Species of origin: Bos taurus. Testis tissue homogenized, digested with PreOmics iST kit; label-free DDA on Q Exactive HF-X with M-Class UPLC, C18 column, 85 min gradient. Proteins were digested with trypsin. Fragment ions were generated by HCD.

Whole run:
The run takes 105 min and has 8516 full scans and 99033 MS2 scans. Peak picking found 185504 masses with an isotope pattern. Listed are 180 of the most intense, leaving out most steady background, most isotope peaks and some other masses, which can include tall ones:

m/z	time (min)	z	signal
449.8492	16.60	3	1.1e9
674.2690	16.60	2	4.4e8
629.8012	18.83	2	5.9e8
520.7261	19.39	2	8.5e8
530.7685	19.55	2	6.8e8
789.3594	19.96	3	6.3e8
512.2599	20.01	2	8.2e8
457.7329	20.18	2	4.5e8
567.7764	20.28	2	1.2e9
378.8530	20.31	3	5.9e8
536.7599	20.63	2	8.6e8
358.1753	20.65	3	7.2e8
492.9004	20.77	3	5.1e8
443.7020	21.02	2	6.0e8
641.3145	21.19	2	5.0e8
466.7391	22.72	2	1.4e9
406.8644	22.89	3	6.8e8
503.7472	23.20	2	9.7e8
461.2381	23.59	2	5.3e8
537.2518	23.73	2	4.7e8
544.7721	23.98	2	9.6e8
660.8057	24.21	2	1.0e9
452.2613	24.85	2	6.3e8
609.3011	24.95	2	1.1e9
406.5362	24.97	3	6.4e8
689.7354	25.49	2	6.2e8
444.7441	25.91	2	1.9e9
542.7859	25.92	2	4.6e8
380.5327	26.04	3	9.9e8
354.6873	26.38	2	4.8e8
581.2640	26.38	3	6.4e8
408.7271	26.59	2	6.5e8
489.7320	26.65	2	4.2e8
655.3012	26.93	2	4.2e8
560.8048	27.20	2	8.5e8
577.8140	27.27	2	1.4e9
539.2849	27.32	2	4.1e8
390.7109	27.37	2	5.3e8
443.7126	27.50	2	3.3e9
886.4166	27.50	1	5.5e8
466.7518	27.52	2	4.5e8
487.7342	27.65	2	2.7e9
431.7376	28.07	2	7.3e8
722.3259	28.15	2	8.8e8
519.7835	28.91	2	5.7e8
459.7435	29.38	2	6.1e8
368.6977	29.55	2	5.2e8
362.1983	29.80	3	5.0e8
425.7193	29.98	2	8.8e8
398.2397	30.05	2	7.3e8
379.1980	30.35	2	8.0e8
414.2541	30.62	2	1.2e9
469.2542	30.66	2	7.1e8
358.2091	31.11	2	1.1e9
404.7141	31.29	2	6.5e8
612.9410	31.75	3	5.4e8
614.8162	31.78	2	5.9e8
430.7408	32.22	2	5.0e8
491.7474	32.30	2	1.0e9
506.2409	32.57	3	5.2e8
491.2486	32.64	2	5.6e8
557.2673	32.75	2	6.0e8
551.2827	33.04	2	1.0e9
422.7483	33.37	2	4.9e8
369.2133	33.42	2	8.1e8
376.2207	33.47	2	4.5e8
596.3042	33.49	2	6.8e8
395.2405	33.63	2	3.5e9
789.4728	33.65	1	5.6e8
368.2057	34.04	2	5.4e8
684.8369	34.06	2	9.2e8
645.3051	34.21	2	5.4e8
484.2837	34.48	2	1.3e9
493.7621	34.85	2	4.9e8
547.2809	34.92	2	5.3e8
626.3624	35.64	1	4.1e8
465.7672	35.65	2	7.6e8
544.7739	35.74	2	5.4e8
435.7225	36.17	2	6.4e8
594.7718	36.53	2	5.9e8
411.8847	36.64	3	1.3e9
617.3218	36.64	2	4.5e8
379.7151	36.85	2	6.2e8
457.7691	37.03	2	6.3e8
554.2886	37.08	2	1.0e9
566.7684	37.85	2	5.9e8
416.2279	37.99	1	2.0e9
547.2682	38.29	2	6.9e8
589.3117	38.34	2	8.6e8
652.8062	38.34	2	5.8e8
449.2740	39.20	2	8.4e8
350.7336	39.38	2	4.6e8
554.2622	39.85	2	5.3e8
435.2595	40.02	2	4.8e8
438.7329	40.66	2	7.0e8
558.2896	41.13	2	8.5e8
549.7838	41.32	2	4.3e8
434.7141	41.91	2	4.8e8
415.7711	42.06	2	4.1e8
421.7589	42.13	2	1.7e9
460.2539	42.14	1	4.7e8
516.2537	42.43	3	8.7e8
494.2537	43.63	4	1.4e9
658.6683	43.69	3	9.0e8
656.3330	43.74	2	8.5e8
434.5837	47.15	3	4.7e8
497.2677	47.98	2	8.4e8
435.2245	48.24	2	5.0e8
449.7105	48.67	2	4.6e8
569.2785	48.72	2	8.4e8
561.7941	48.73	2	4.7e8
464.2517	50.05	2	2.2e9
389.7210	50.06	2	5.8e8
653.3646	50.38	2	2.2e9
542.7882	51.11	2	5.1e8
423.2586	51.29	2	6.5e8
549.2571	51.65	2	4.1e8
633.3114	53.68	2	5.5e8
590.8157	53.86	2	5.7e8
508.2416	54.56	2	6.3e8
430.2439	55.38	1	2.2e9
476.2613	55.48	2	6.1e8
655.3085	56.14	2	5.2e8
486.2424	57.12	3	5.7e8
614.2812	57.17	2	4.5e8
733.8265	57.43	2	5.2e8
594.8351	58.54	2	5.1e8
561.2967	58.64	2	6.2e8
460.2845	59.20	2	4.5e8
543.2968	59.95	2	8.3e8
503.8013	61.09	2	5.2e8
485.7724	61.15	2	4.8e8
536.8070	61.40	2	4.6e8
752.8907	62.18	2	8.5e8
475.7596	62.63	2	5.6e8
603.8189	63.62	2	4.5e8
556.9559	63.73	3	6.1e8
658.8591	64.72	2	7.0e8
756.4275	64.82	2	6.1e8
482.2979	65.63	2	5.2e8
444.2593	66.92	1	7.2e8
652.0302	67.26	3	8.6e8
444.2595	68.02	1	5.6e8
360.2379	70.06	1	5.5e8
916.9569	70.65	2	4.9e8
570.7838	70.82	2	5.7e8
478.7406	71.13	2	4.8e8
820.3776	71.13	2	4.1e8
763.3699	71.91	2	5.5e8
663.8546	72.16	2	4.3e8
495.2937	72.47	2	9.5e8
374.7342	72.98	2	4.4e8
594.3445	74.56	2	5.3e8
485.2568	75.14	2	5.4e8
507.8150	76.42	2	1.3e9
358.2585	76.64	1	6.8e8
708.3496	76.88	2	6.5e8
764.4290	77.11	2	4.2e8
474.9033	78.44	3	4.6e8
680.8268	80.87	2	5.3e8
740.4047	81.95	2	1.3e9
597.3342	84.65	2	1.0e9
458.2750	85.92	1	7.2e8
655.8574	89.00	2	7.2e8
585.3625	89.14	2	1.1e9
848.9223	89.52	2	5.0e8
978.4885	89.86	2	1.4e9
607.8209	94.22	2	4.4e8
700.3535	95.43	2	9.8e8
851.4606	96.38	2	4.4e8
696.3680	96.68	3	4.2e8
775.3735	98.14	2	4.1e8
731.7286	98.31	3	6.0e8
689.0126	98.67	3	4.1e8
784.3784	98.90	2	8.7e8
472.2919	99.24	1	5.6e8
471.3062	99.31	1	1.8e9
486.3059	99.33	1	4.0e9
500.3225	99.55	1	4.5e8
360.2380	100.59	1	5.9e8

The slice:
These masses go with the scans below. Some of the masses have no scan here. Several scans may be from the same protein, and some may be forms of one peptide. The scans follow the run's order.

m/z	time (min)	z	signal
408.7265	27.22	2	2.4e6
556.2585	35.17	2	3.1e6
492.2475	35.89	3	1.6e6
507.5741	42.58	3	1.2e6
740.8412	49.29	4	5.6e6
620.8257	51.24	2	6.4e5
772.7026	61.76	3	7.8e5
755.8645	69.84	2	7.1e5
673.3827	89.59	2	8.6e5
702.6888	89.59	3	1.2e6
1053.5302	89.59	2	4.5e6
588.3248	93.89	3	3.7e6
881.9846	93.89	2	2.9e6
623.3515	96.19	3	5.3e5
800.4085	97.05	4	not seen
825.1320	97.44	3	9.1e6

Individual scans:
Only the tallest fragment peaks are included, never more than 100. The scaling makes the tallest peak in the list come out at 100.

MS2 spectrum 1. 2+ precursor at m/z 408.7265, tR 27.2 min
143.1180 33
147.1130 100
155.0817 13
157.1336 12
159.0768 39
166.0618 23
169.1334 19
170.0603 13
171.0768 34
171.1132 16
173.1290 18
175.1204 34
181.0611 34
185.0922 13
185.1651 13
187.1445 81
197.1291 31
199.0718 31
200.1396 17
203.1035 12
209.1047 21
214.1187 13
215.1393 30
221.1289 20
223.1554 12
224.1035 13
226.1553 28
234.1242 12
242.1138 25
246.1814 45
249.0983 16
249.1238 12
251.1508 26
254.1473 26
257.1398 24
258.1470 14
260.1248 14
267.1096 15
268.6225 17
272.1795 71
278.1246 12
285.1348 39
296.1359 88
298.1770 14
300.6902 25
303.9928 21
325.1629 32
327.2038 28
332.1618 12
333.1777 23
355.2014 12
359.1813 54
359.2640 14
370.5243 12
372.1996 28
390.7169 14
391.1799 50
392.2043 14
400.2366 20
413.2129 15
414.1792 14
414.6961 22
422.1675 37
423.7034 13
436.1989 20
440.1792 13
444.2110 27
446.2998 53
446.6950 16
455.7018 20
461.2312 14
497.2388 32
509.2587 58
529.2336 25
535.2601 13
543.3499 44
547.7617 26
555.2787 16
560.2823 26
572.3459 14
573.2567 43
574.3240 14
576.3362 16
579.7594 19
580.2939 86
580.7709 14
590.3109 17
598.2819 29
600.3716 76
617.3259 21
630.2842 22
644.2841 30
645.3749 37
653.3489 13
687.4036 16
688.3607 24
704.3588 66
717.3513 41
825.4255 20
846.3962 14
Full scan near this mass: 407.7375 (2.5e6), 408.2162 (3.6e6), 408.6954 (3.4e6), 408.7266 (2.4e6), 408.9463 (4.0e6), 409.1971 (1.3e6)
Suggested sequence: ESGPSLVK
Chance of being right: 99%
Protein: Ig-like domain-containing protein (A5D7Q2)
Peak assignments: y1 147.1130, y2 246.1814, y3 359.2640, y4 446.2998, y5 543.3499, y5++ 272.1795, y6 600.3716, y6++ 300.6902, y7 687.4036, y4-NH3++ 215.1393, b2-H2O 199.0718, b5-H2O 440.1792

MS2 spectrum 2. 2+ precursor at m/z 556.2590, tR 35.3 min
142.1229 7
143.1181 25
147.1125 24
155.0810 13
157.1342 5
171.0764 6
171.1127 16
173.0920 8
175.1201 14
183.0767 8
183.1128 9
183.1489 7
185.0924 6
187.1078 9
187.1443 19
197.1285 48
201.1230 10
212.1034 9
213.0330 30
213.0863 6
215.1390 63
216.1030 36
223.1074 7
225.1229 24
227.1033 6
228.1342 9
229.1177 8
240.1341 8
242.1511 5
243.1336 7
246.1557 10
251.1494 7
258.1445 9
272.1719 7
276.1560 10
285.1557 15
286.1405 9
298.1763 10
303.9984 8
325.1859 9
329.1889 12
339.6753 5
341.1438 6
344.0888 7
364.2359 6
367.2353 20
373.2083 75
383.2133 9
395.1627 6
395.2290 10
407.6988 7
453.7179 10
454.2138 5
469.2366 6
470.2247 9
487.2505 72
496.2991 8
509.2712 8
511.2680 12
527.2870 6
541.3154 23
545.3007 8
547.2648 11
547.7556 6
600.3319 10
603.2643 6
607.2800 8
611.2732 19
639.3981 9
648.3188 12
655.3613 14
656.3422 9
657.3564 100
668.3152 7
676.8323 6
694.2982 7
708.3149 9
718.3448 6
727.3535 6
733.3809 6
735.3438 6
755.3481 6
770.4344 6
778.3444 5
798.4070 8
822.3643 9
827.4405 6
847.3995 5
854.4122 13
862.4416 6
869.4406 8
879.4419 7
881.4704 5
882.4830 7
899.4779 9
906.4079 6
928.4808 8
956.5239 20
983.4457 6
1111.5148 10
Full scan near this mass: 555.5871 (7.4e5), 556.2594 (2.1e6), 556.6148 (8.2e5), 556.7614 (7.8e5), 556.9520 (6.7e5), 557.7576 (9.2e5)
Suggested sequence: QEGGPGEQGPR
Chance of being right: 90%
Protein: SHC SH2 domain-binding protein 1 (SHCBP1, A0AAA9S859)
Peak assignments: y1 175.1201, y2 272.1719, y3 329.1889, y9 854.4122, y10 983.4457, precursor-H2O++ 547.2648, precursor-NH3++ 547.7556, precursor 1111.5148

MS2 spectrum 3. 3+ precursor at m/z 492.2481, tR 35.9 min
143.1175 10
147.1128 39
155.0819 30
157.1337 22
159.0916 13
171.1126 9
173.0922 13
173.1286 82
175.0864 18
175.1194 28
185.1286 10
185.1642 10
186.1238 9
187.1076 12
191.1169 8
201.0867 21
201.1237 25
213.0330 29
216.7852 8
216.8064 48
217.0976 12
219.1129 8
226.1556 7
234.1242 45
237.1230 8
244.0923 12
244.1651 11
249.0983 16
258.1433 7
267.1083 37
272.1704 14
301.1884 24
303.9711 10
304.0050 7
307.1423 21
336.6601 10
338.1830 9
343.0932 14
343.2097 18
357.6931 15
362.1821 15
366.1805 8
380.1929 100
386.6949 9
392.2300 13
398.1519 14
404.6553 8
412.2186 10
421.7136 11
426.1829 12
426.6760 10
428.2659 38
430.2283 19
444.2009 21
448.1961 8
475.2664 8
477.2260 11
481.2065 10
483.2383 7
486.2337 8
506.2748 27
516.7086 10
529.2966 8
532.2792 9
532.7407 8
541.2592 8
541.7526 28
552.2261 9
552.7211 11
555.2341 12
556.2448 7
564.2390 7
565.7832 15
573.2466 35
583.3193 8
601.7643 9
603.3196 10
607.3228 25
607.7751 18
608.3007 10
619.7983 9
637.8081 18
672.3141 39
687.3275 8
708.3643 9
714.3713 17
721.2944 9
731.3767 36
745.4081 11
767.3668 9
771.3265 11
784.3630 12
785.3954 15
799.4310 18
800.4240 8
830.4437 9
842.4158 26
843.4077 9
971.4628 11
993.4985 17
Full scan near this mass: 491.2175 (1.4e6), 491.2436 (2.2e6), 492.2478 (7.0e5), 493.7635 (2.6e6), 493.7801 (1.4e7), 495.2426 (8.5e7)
Suggested sequence: TVGSHGDLTTYAPR
Chance of being right: 99%
Protein: Calmodulin regulated spectrin associated protein family member 2 (CAMSAP2, G5E5A1)
Peak assignments: y1 175.1194, y2 272.1704, y3 343.2097, y4 506.2748, y5 607.3228, y6 708.3643, y9 993.4985, y10++ 565.7832, y12++ 637.8081, b2 201.1237, b3 258.1433, b8 767.3668, a2 173.1286
Further peaks fit a co-eluting peptide: NFDQEGLVEHC[+57.0215]K [z=3] - y1 147.1128, y2 307.1423, y3 444.2009, y4 573.2466, y5 672.3141, y6 785.3954, y7 842.4158, y8 971.4628

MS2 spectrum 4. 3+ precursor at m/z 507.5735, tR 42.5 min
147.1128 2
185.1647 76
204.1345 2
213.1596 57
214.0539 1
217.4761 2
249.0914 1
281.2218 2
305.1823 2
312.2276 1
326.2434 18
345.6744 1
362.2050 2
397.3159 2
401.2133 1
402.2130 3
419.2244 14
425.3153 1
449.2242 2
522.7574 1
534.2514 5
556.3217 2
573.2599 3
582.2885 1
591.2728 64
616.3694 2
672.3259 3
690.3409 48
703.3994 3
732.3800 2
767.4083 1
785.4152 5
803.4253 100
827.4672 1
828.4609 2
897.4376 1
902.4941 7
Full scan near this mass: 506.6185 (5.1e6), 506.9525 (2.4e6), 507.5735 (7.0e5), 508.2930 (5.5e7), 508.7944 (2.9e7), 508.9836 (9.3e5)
Suggested sequence: TM[+15.9949]LDFPQHVSSDK
Chance of being right: 90%
Protein: Neurolysin, mitochondrial (NLN, A2VDQ5)
Peak assignments: y1 147.1128, y6 672.3259, y8 897.4376, y8++ 449.2242, y9++ 522.7574, b2 249.0914, b9-H2O++ 534.2514

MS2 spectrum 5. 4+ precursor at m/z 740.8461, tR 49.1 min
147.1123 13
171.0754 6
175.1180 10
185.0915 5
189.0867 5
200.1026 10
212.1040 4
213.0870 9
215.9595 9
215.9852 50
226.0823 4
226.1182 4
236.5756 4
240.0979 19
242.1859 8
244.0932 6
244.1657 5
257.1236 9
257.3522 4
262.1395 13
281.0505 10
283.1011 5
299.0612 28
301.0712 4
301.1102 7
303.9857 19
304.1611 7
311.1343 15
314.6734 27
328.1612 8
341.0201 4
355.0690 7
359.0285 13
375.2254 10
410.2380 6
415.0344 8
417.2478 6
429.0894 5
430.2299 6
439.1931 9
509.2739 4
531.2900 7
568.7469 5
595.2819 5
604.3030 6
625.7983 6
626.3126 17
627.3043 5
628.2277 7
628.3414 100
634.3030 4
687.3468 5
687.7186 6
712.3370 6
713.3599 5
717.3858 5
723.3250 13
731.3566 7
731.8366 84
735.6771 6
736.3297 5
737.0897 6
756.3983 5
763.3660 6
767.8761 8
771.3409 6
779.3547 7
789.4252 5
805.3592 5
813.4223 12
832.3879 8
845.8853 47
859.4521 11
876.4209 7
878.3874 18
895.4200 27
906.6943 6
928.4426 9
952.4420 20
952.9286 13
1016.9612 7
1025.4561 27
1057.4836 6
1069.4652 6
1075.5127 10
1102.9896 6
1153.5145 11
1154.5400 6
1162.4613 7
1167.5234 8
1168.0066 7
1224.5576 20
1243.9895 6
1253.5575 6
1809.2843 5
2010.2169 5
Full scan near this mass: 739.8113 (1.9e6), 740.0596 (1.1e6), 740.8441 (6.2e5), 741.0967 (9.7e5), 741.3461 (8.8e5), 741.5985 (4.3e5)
Suggested sequence: STEAC[+57.0215]HNVGLLAHDGQVNEDGQPNLER
Chance of being right: 99%
Protein: Cytochrome c oxidase assembly factor 7 (COA7, A0AAA9TD90)
Peak assignments: y1 175.1180, y2 304.1611, y3 417.2478, y4 531.2900, y5 628.3414, y5++ 314.6734, y6 756.3983, y7 813.4223, y8 928.4426, y9 1057.4836, b2 189.0867, b10 1069.4652, b12++ 627.3043, b16++ 845.8853, b17++ 895.4200, b18++ 952.4420, b19++ 1016.9612, b21++ 1102.9896, y10-H2O 1153.5145, y11-NH3 1253.5575, b2-H2O 171.0754, precursor-H2O++++ 736.3297

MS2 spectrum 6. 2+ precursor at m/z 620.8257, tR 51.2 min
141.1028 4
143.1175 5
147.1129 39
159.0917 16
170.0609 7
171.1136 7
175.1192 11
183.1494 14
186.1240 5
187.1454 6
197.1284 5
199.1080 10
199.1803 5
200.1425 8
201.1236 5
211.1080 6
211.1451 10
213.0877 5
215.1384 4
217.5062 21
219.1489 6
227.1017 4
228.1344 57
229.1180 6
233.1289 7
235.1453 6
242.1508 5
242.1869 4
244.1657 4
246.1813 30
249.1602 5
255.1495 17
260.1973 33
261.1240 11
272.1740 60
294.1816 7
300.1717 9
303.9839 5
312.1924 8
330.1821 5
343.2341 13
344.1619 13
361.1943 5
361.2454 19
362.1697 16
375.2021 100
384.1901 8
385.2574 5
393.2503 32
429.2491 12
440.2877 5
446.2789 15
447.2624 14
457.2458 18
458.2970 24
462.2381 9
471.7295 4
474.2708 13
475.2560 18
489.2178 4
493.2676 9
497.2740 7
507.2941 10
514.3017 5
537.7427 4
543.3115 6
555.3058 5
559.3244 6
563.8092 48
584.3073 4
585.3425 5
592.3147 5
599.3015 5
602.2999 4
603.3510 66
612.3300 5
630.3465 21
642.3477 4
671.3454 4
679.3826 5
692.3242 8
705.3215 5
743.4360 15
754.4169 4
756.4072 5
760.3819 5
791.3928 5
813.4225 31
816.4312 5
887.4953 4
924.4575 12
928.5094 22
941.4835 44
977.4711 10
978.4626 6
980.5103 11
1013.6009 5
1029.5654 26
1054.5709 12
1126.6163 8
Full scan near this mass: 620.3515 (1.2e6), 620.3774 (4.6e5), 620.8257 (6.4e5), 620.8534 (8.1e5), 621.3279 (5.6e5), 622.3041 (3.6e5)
Suggested sequence: WLQGNQELPR
Chance of being right: 99%
Protein: Ig-like domain-containing protein (A5D7Q2)
Peak assignments: y1 175.1192, y2 272.1740, y3 385.2574, y4 514.3017, y5 642.3477, y6 756.4072, y7 813.4225, y8 941.4835, y9 1054.5709, b2 300.1717, b5 599.3015, y2-NH3 255.1495, y4-NH3 497.2740, y8-NH3 924.4575, y8-H2O++ 462.2381, W immonium 159.0917
Further peaks fit a co-eluting peptide: LPTGQISGPEIK [z=2] - y1 147.1129, b2 211.1451, y2 260.1973, b3 312.1924, y6 630.3465, y7 743.4360, b8 754.4169, y9 928.5094, b10 980.5103, y10 1029.5654, y11 1126.6163

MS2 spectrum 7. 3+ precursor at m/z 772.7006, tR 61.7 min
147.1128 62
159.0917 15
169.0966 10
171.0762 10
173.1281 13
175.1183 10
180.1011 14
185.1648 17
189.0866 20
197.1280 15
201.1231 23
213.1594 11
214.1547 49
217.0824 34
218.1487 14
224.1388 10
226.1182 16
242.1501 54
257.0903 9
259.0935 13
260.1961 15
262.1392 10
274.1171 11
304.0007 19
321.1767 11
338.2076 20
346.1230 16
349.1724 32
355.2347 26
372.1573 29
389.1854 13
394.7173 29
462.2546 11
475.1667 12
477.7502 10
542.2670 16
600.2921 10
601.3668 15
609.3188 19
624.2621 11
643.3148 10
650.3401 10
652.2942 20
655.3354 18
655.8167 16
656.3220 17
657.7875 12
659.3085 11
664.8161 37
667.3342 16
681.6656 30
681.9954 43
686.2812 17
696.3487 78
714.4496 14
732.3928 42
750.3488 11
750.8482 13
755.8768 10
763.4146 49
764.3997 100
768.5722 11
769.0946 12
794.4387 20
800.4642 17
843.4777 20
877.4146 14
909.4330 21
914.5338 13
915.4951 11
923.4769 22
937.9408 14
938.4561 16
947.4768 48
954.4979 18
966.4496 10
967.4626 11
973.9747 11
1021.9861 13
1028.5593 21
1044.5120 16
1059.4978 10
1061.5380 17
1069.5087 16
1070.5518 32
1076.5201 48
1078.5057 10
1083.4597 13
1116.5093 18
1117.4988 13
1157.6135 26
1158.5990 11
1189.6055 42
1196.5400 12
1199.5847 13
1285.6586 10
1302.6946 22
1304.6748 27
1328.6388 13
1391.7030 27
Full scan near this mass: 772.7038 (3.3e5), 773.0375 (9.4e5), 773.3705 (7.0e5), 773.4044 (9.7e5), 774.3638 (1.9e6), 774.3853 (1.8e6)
Suggested sequence: WSPAGPAEEPPQDGELLEHTR
Chance of being right: 90%
Protein: Calmodulin regulated spectrin associated protein family member 2 (CAMSAP2, G5E5A1)
Peak assignments: y1 175.1183, y4 542.2670, y8 954.4979, y8++ 477.7502, y9 1069.5087, y12 1391.7030, y12++ 696.3487, y16++ 909.4330, y17++ 937.9408, y19++ 1021.9861, y19+++ 681.6656, b2 274.1171, W immonium 159.0917, y19+++ isotope 681.9954
Further peaks fit a co-eluting peptide: QLLLESQSQLDAAK [z=2] - y1 147.1128, y2 218.1487, b2 242.1501, b3 355.2347, y9 947.4768, y10 1076.5201, y11 1189.6055

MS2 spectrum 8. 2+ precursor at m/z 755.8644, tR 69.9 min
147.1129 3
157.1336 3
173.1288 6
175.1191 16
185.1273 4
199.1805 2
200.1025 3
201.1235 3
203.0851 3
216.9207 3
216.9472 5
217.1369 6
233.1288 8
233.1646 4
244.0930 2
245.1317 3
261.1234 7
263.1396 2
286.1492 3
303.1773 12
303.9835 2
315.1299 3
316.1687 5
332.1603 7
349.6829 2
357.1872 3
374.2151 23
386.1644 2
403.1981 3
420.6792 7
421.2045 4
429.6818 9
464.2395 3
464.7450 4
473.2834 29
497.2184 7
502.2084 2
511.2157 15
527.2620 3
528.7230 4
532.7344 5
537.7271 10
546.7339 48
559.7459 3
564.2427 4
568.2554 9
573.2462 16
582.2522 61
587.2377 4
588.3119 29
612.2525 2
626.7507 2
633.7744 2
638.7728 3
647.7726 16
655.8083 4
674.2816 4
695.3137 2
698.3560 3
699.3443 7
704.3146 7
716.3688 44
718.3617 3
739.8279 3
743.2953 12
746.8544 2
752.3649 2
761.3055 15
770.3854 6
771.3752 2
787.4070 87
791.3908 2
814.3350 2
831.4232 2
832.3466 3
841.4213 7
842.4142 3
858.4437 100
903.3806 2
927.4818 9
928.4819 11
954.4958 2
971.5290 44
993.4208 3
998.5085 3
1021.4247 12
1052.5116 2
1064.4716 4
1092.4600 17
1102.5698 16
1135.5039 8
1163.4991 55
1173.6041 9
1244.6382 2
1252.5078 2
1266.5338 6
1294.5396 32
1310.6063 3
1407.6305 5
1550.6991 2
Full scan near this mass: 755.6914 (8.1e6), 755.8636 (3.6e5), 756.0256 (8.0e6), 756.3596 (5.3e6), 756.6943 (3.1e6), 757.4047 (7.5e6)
Suggested sequence: unknown
Some peaks fit a peptide that may have been co-isolated: ADRDESSPYAAMLAAQDVAQR [z=3] - y1 175.1191, y2 303.1773, y3 374.2151, y4 473.2834, b5 587.2377, y5 588.3119, y6 716.3688, b7 761.3055, y7 787.4070, y8 858.4437, y9 971.5290, b9 1021.4247, b10 1092.4600, y10 1102.5698, b11 1163.4991, y11 1173.6041, y12 1244.6382, b12 1294.5396

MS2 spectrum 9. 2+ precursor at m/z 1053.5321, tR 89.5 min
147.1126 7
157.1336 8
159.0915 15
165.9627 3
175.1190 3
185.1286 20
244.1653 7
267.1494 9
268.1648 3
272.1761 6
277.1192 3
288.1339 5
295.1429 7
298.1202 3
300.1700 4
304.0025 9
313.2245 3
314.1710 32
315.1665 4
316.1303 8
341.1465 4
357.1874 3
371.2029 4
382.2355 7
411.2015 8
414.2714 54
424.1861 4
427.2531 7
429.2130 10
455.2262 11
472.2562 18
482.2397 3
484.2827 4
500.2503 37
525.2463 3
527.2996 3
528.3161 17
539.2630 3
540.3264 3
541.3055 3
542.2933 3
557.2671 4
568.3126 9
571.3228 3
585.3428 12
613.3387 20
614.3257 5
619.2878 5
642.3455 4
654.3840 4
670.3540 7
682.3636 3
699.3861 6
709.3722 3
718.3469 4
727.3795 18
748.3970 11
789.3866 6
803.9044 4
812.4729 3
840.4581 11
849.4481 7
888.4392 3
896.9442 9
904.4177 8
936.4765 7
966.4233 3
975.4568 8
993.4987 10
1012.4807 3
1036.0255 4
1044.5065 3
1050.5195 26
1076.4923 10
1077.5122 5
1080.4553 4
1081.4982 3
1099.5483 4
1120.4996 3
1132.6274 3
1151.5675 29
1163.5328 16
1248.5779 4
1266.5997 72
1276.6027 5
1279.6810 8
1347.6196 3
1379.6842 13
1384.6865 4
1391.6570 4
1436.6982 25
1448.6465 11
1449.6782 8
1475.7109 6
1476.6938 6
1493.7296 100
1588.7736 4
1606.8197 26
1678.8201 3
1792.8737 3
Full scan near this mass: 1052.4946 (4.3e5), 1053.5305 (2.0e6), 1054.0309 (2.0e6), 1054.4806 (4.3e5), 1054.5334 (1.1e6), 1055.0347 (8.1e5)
Suggested sequence: ALEWLGGIDTGGSTGYNPGLK
Chance of being right: 98%
Protein: a variant or close relative of Ig-like domain-containing protein (A5D7Q2)
Peak assignments: y1 147.1126, y4 414.2714, y5 528.3161, y7 748.3970, y8 849.4481, y9 936.4765, y10 993.4987, y11 1050.5195, y12 1151.5675, y13 1266.5997, y14 1379.6842, y15 1436.6982, y16 1493.7296, y17 1606.8197, y17++ 803.9044, y18 1792.8737, y18++ 896.9442, b2 185.1286, b3 314.1710, b4 500.2503, b5 613.3387, b6 670.3540, b7 727.3795, b8 840.4581, y13-H2O 1248.5779, y16-H2O 1475.7109, y16-NH3 1476.6938, y18-NH3++ 888.4392, b4-H2O 482.2397, b7-H2O 709.3722, a2 157.1336, a4 472.2562, a5 585.3428, a7 699.3861, internal PGL 268.1648, internal WL-CO 272.1761, internal EW-CO 288.1339, internal EW-H2O 298.1202, internal WL 300.1700, internal EW 316.1303, internal LEW-H2O 411.2015, internal LEW 429.2130, internal LEWL 542.2933, W immonium 159.0915

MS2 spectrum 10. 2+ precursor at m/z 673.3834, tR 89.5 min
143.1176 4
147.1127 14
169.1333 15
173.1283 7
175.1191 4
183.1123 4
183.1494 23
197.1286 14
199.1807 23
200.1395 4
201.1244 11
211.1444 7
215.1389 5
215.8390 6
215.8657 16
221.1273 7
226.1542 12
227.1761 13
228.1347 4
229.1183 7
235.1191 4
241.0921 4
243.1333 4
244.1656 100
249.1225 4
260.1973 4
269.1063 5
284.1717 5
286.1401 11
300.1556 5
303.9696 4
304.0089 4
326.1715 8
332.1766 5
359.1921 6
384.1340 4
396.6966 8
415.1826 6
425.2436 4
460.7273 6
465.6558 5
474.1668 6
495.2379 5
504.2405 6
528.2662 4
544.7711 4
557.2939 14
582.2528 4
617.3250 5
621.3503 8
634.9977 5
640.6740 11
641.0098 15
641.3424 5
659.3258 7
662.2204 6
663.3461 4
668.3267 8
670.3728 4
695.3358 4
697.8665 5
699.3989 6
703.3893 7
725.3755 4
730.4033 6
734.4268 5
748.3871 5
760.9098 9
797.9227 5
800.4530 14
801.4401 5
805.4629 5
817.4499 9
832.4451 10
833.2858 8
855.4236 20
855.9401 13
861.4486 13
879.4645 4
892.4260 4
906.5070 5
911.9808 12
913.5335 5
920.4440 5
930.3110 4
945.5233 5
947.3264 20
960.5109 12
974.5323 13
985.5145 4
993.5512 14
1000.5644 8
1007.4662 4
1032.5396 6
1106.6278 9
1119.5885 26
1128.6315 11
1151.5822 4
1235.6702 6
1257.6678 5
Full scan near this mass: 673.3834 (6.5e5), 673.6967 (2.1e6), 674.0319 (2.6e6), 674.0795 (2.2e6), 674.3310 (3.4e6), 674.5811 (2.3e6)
Suggested sequence: LLSSLDDAASLLK
Chance of being right: 90%
Protein: Vacuolar protein sorting 13 homolog A (VPS13A, F1MM35)
Peak assignments: y1 147.1127, y2 260.1973, y8 832.4451, y9 945.5233, y11 1119.5885, b2 227.1761, y7-H2O 699.3989, a2 199.1807
Further peaks fit a co-eluting peptide: MHDYDGNNLLDGLELSTAITHVHK [z=4] - b2 269.1063, y2 284.1717, b3 384.1340, y5 621.3503, b5 662.2204, y6 734.4268, y7 805.4629, b7 833.2858, b8 947.3264, y9 993.5512, y10 1106.6278, y11 1235.6702

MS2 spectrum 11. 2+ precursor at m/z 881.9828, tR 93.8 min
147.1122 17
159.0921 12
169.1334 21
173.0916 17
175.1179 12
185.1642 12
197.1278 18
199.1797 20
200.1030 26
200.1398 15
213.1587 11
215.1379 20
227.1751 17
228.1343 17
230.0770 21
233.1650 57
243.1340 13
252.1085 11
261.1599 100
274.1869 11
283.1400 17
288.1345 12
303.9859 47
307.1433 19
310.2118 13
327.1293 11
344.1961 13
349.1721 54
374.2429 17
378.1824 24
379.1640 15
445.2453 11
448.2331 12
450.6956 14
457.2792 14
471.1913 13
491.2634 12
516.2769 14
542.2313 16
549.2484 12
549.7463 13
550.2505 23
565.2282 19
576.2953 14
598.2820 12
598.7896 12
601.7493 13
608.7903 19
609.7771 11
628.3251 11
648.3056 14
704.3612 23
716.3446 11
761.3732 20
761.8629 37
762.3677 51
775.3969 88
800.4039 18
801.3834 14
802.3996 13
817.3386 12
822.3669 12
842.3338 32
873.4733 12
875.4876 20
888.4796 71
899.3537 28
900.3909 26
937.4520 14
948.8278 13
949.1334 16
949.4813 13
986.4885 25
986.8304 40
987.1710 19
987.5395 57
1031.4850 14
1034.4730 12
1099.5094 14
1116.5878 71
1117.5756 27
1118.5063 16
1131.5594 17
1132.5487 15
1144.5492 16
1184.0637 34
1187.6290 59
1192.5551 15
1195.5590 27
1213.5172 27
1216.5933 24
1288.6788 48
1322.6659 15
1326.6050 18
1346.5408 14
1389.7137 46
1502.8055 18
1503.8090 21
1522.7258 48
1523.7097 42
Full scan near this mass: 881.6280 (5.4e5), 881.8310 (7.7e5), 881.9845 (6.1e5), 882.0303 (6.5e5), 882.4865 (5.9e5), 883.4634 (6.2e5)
Suggested sequence: IFLTTAEVIAQQVSDK
Chance of being right: 99%
Protein: Malic enzyme (ME1, B8YB77)
Peak assignments: y1 147.1122, y3 349.1721, y4 448.2331, y5 576.2953, y6 704.3612, y7 775.3969, y8 888.4796, y9 987.5395, y10 1116.5878, y11 1187.6290, y12 1288.6788, y13 1389.7137, y14 1502.8055, b2 261.1599, b3 374.2429, b8 875.4876, b4-H2O 457.2792, a2 233.1650, precursor-NH3++ 873.4733, y14 isotope 1503.8090

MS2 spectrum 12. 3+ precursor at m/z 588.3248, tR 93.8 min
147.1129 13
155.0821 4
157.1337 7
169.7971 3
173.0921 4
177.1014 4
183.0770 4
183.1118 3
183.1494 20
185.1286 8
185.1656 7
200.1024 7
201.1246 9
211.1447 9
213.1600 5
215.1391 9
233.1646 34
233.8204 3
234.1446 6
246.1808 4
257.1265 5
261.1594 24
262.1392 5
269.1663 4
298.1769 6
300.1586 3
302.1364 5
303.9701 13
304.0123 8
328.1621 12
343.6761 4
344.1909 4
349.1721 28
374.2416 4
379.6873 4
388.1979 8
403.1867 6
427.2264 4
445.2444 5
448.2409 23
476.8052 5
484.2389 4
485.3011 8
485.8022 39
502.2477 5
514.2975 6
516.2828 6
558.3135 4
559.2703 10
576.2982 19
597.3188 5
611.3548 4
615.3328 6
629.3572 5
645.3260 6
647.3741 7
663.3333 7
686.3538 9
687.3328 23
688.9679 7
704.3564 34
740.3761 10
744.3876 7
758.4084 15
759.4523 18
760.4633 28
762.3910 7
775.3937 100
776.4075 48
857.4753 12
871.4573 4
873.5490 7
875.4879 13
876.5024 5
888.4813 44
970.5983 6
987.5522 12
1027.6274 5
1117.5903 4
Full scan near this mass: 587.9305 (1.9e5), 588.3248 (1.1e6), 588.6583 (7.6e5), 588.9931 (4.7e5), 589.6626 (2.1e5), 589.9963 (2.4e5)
Same neutral mass as scan 11, at another charge and at about the same time. Recurring here: that scan's y1, y3, y4, y5, y6, y7, y8 and y9.
Suggested sequence: IFLTTAEVIAQQVSDK
Chance of being right: 99%
Protein: Malic enzyme (ME1, B8YB77)
Peak assignments: y1 147.1129, y2 262.1392, y3 349.1721, y4 448.2409, y5 576.2982, y6 704.3564, y7 775.3937, y7++ 388.1979, y8 888.4813, y9 987.5522, b2 261.1594, b3 374.2416, b6 647.3741, b7 776.4075, b8 875.4879, y5-NH3 559.2703, y6-H2O 686.3538, y6-NH3 687.3328, y6-H2O++ 343.6761, y7-NH3++ 379.6873, y8-NH3 871.4573, b6-H2O 629.3572, b7-H2O 758.4084, b8-H2O 857.4753, a2 233.1646, internal TA-H2O 155.0821, internal IA-CO 157.1337, internal TA 173.0921, internal IA 185.1286, internal VI-CO 185.1656, internal AQ 200.1024, internal VI 213.1600, internal LT 215.1391, internal QQ 257.1265, internal TAE 302.1364, internal AQQ 328.1621, internal AQQV 427.2264

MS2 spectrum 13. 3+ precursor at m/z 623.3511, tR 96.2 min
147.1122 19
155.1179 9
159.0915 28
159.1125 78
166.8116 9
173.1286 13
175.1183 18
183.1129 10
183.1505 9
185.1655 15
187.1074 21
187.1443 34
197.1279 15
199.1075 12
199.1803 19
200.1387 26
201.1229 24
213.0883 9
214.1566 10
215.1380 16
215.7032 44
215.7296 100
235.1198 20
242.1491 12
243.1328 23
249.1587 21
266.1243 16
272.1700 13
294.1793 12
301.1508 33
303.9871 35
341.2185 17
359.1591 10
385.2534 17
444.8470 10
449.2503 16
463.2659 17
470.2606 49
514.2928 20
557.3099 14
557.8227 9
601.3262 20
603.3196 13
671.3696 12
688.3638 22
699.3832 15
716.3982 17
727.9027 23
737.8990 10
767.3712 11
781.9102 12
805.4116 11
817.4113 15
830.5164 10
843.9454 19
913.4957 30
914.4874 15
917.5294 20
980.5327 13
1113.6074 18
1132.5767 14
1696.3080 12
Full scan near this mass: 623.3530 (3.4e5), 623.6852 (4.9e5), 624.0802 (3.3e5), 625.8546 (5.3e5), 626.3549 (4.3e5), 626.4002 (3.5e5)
Suggested sequence: SVNLIEVSLSDLKPPEK
Chance of being right: 99%
Protein: Calmodulin regulated spectrin associated protein family member 2 (CAMSAP2, G5E5A1)
Peak assignments: y1 147.1122, y4 470.2606, y8 913.4957, y10 1113.6074, y10++ 557.3099, y12++ 671.3696, y13++ 727.9027, b2 187.1074, b3 301.1508, a2 159.1125, internal NLI 341.2185

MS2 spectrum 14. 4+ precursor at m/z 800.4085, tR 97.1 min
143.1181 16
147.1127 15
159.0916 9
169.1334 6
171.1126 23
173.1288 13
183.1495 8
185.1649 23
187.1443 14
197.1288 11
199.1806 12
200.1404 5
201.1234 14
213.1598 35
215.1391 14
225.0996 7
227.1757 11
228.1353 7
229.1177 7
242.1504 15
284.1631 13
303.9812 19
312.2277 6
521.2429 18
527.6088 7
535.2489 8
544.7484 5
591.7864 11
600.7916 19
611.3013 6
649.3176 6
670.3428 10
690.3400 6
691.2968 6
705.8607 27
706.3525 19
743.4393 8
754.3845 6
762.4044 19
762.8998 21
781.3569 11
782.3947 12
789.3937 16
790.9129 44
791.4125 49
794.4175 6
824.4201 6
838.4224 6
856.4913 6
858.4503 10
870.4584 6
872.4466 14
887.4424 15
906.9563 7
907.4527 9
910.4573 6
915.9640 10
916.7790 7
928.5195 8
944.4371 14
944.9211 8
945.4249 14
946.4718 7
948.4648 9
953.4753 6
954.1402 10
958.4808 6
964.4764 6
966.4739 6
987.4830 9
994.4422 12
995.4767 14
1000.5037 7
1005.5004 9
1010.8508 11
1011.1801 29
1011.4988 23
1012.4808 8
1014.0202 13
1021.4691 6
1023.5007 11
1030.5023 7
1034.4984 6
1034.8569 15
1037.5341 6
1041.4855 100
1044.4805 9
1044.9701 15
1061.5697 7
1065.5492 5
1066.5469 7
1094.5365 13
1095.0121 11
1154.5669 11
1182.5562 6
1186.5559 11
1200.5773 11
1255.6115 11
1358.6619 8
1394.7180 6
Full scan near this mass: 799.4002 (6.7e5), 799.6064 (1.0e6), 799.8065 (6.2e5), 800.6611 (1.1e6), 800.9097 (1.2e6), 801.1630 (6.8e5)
Suggested sequence: SHQDNHPLASLPLLGYSLTIPSESEDIHK
Chance of being right: 99%
Protein: FERM, ARHGEF and pleckstrin domain-containing protein 1 (FARP1, A0ABI0P3S2)
Peak assignments: y1 147.1127, y8 944.4371, y9 1041.4855, y9++ 521.2429, y10 1154.5669, y11 1255.6115, y15++ 838.4224, b2 225.0996, b11 1200.5773, b11++ 600.7916, b12++ 649.3176, b13++ 705.8607, b14++ 762.4044, b15++ 790.9129, b15+++ 527.6088, b16++ 872.4466, b17++ 915.9640, b23+++ 824.4201, b10-H2O++ 535.2489, b11-H2O 1182.5562, b11-H2O++ 591.7864, b15-NH3++ 782.3947, b17-H2O++ 906.9563, b17-NH3++ 907.4527, b19-H2O++ 1014.0202, b14++ isotope 762.8998, b15++ isotope 791.4125

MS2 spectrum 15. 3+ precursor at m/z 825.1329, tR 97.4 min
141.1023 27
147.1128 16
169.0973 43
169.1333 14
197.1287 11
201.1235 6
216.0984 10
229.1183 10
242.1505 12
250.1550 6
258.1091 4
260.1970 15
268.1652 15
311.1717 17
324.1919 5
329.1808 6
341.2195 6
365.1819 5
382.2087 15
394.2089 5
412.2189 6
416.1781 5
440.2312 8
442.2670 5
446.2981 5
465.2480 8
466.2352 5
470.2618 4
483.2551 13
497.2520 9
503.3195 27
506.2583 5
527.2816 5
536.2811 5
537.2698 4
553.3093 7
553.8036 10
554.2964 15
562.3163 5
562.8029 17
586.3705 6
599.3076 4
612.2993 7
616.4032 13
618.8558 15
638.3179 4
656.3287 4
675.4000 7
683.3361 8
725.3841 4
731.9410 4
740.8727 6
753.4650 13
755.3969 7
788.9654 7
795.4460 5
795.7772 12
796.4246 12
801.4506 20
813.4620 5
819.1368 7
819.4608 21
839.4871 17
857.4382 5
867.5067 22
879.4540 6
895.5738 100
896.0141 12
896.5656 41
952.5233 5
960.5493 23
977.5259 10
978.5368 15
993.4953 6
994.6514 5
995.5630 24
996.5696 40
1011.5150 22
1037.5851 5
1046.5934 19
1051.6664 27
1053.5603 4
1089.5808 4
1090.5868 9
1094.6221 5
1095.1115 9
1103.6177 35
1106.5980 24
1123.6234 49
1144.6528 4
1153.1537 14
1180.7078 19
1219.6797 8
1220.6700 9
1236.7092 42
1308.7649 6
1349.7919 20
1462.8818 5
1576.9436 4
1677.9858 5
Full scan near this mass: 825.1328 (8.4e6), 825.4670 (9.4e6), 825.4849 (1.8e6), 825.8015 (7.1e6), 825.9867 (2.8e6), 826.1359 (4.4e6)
Suggested sequence: APVNTAELTNLLIQQNHIGSVIK
Chance of being right: 99%
Protein: BRCA2 and CDKN1A-interacting protein (BCCIP, Q2NL37)
Peak assignments: y1 147.1128, y2 260.1970, y4 446.2981, y5 503.3195, y6 616.4032, y7 753.4650, y8 867.5067, y9 995.5630, y10 1123.6234, y10++ 562.3163, y11 1236.7092, y11++ 618.8558, y12 1349.7919, y12++ 675.4000, y13 1462.8818, y13++ 731.9410, y14++ 788.9654, y15++ 839.4871, y17++ 960.5493, y19++ 1046.5934, y20++ 1103.6177, y21++ 1153.1537, y22+++ 801.4506, b2 169.0973, b3 268.1652, b4 382.2087, b5 483.2551, b6 554.2964, b7 683.3361, b8 796.4246, b10 1011.5150, y9-NH3 978.5368, y10-H2O++ 553.3093, y10-NH3++ 553.8036, y19-H2O++ 1037.5851, y20-NH3++ 1095.1115, b3-H2O 250.1550, b4-NH3 365.1819, b5-H2O 465.2480, b5-NH3 466.2352, b6-H2O 536.2811, b6-NH3 537.2698, b9-H2O 879.4540, b10-H2O 993.4953, b12-H2O 1219.6797, b18-NH3++ 977.5259, a2 141.1023, precursor-H2O+++ 819.1368, precursor-NH3+++ 819.4608, internal PV-CO 169.1333, internal PV 197.1287, internal NT 216.0984, internal IQ 242.1505, internal PVN 311.1717, internal LTN 329.1808, internal NLL 341.2195, internal PVNT 412.2189, internal NTAE 416.1781, internal LTNL 442.2670, internal PVNTAE 612.2993

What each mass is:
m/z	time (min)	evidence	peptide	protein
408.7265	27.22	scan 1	ESGPSLVK	Ig-like domain-containing protein (A5D7Q2)
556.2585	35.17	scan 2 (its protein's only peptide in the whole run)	QEGGPGEQGPR	SHCBP1 (rests on one peptide)
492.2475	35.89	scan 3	TVGSHGDLTTYAPR	CAMSAP2
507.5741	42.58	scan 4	TM[+15.9949]LDFPQHVSSDK	NLN
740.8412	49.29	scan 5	STEAC[+57.0215]HNVGLLAHDGQVNEDGQPNLER	COA7
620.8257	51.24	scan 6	WLQGNQELPR	Ig-like domain-containing protein (A5D7Q2)
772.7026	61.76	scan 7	WSPAGPAEEPPQDGELLEHTR	CAMSAP2
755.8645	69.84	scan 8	unassigned	-
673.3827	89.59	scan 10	LLSSLDDAASLLK	VPS13A
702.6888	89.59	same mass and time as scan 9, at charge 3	ALEWLGGIDTGGSTGYNPGLK	a variant or close relative of Ig-like domain-containing protein (A5D7Q2)
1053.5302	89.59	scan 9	ALEWLGGIDTGGSTGYNPGLK	a variant or close relative of Ig-like domain-containing protein (A5D7Q2)
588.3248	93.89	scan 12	IFLTTAEVIAQQVSDK	ME1
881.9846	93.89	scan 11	IFLTTAEVIAQQVSDK	ME1
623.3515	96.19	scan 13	SVNLIEVSLSDLKPPEK	CAMSAP2
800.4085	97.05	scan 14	SHQDNHPLASLPLLGYSLTIPSESEDIHK	FARP1
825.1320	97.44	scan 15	APVNTAELTNLLIQQNHIGSVIK	BCCIP

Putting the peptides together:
- Scans 1, 6 and 9: 3 peptides of Ig-like domain-containing protein (A5D7Q2) or of its close relatives.
- Scans 3, 7 and 13: 3 peptides of Calmodulin regulated spectrin associated protein family member 2 (CAMSAP2, G5E5A1). These scans cover residues 490-503, 861-881 and 1082-1098 of its 1460 residues.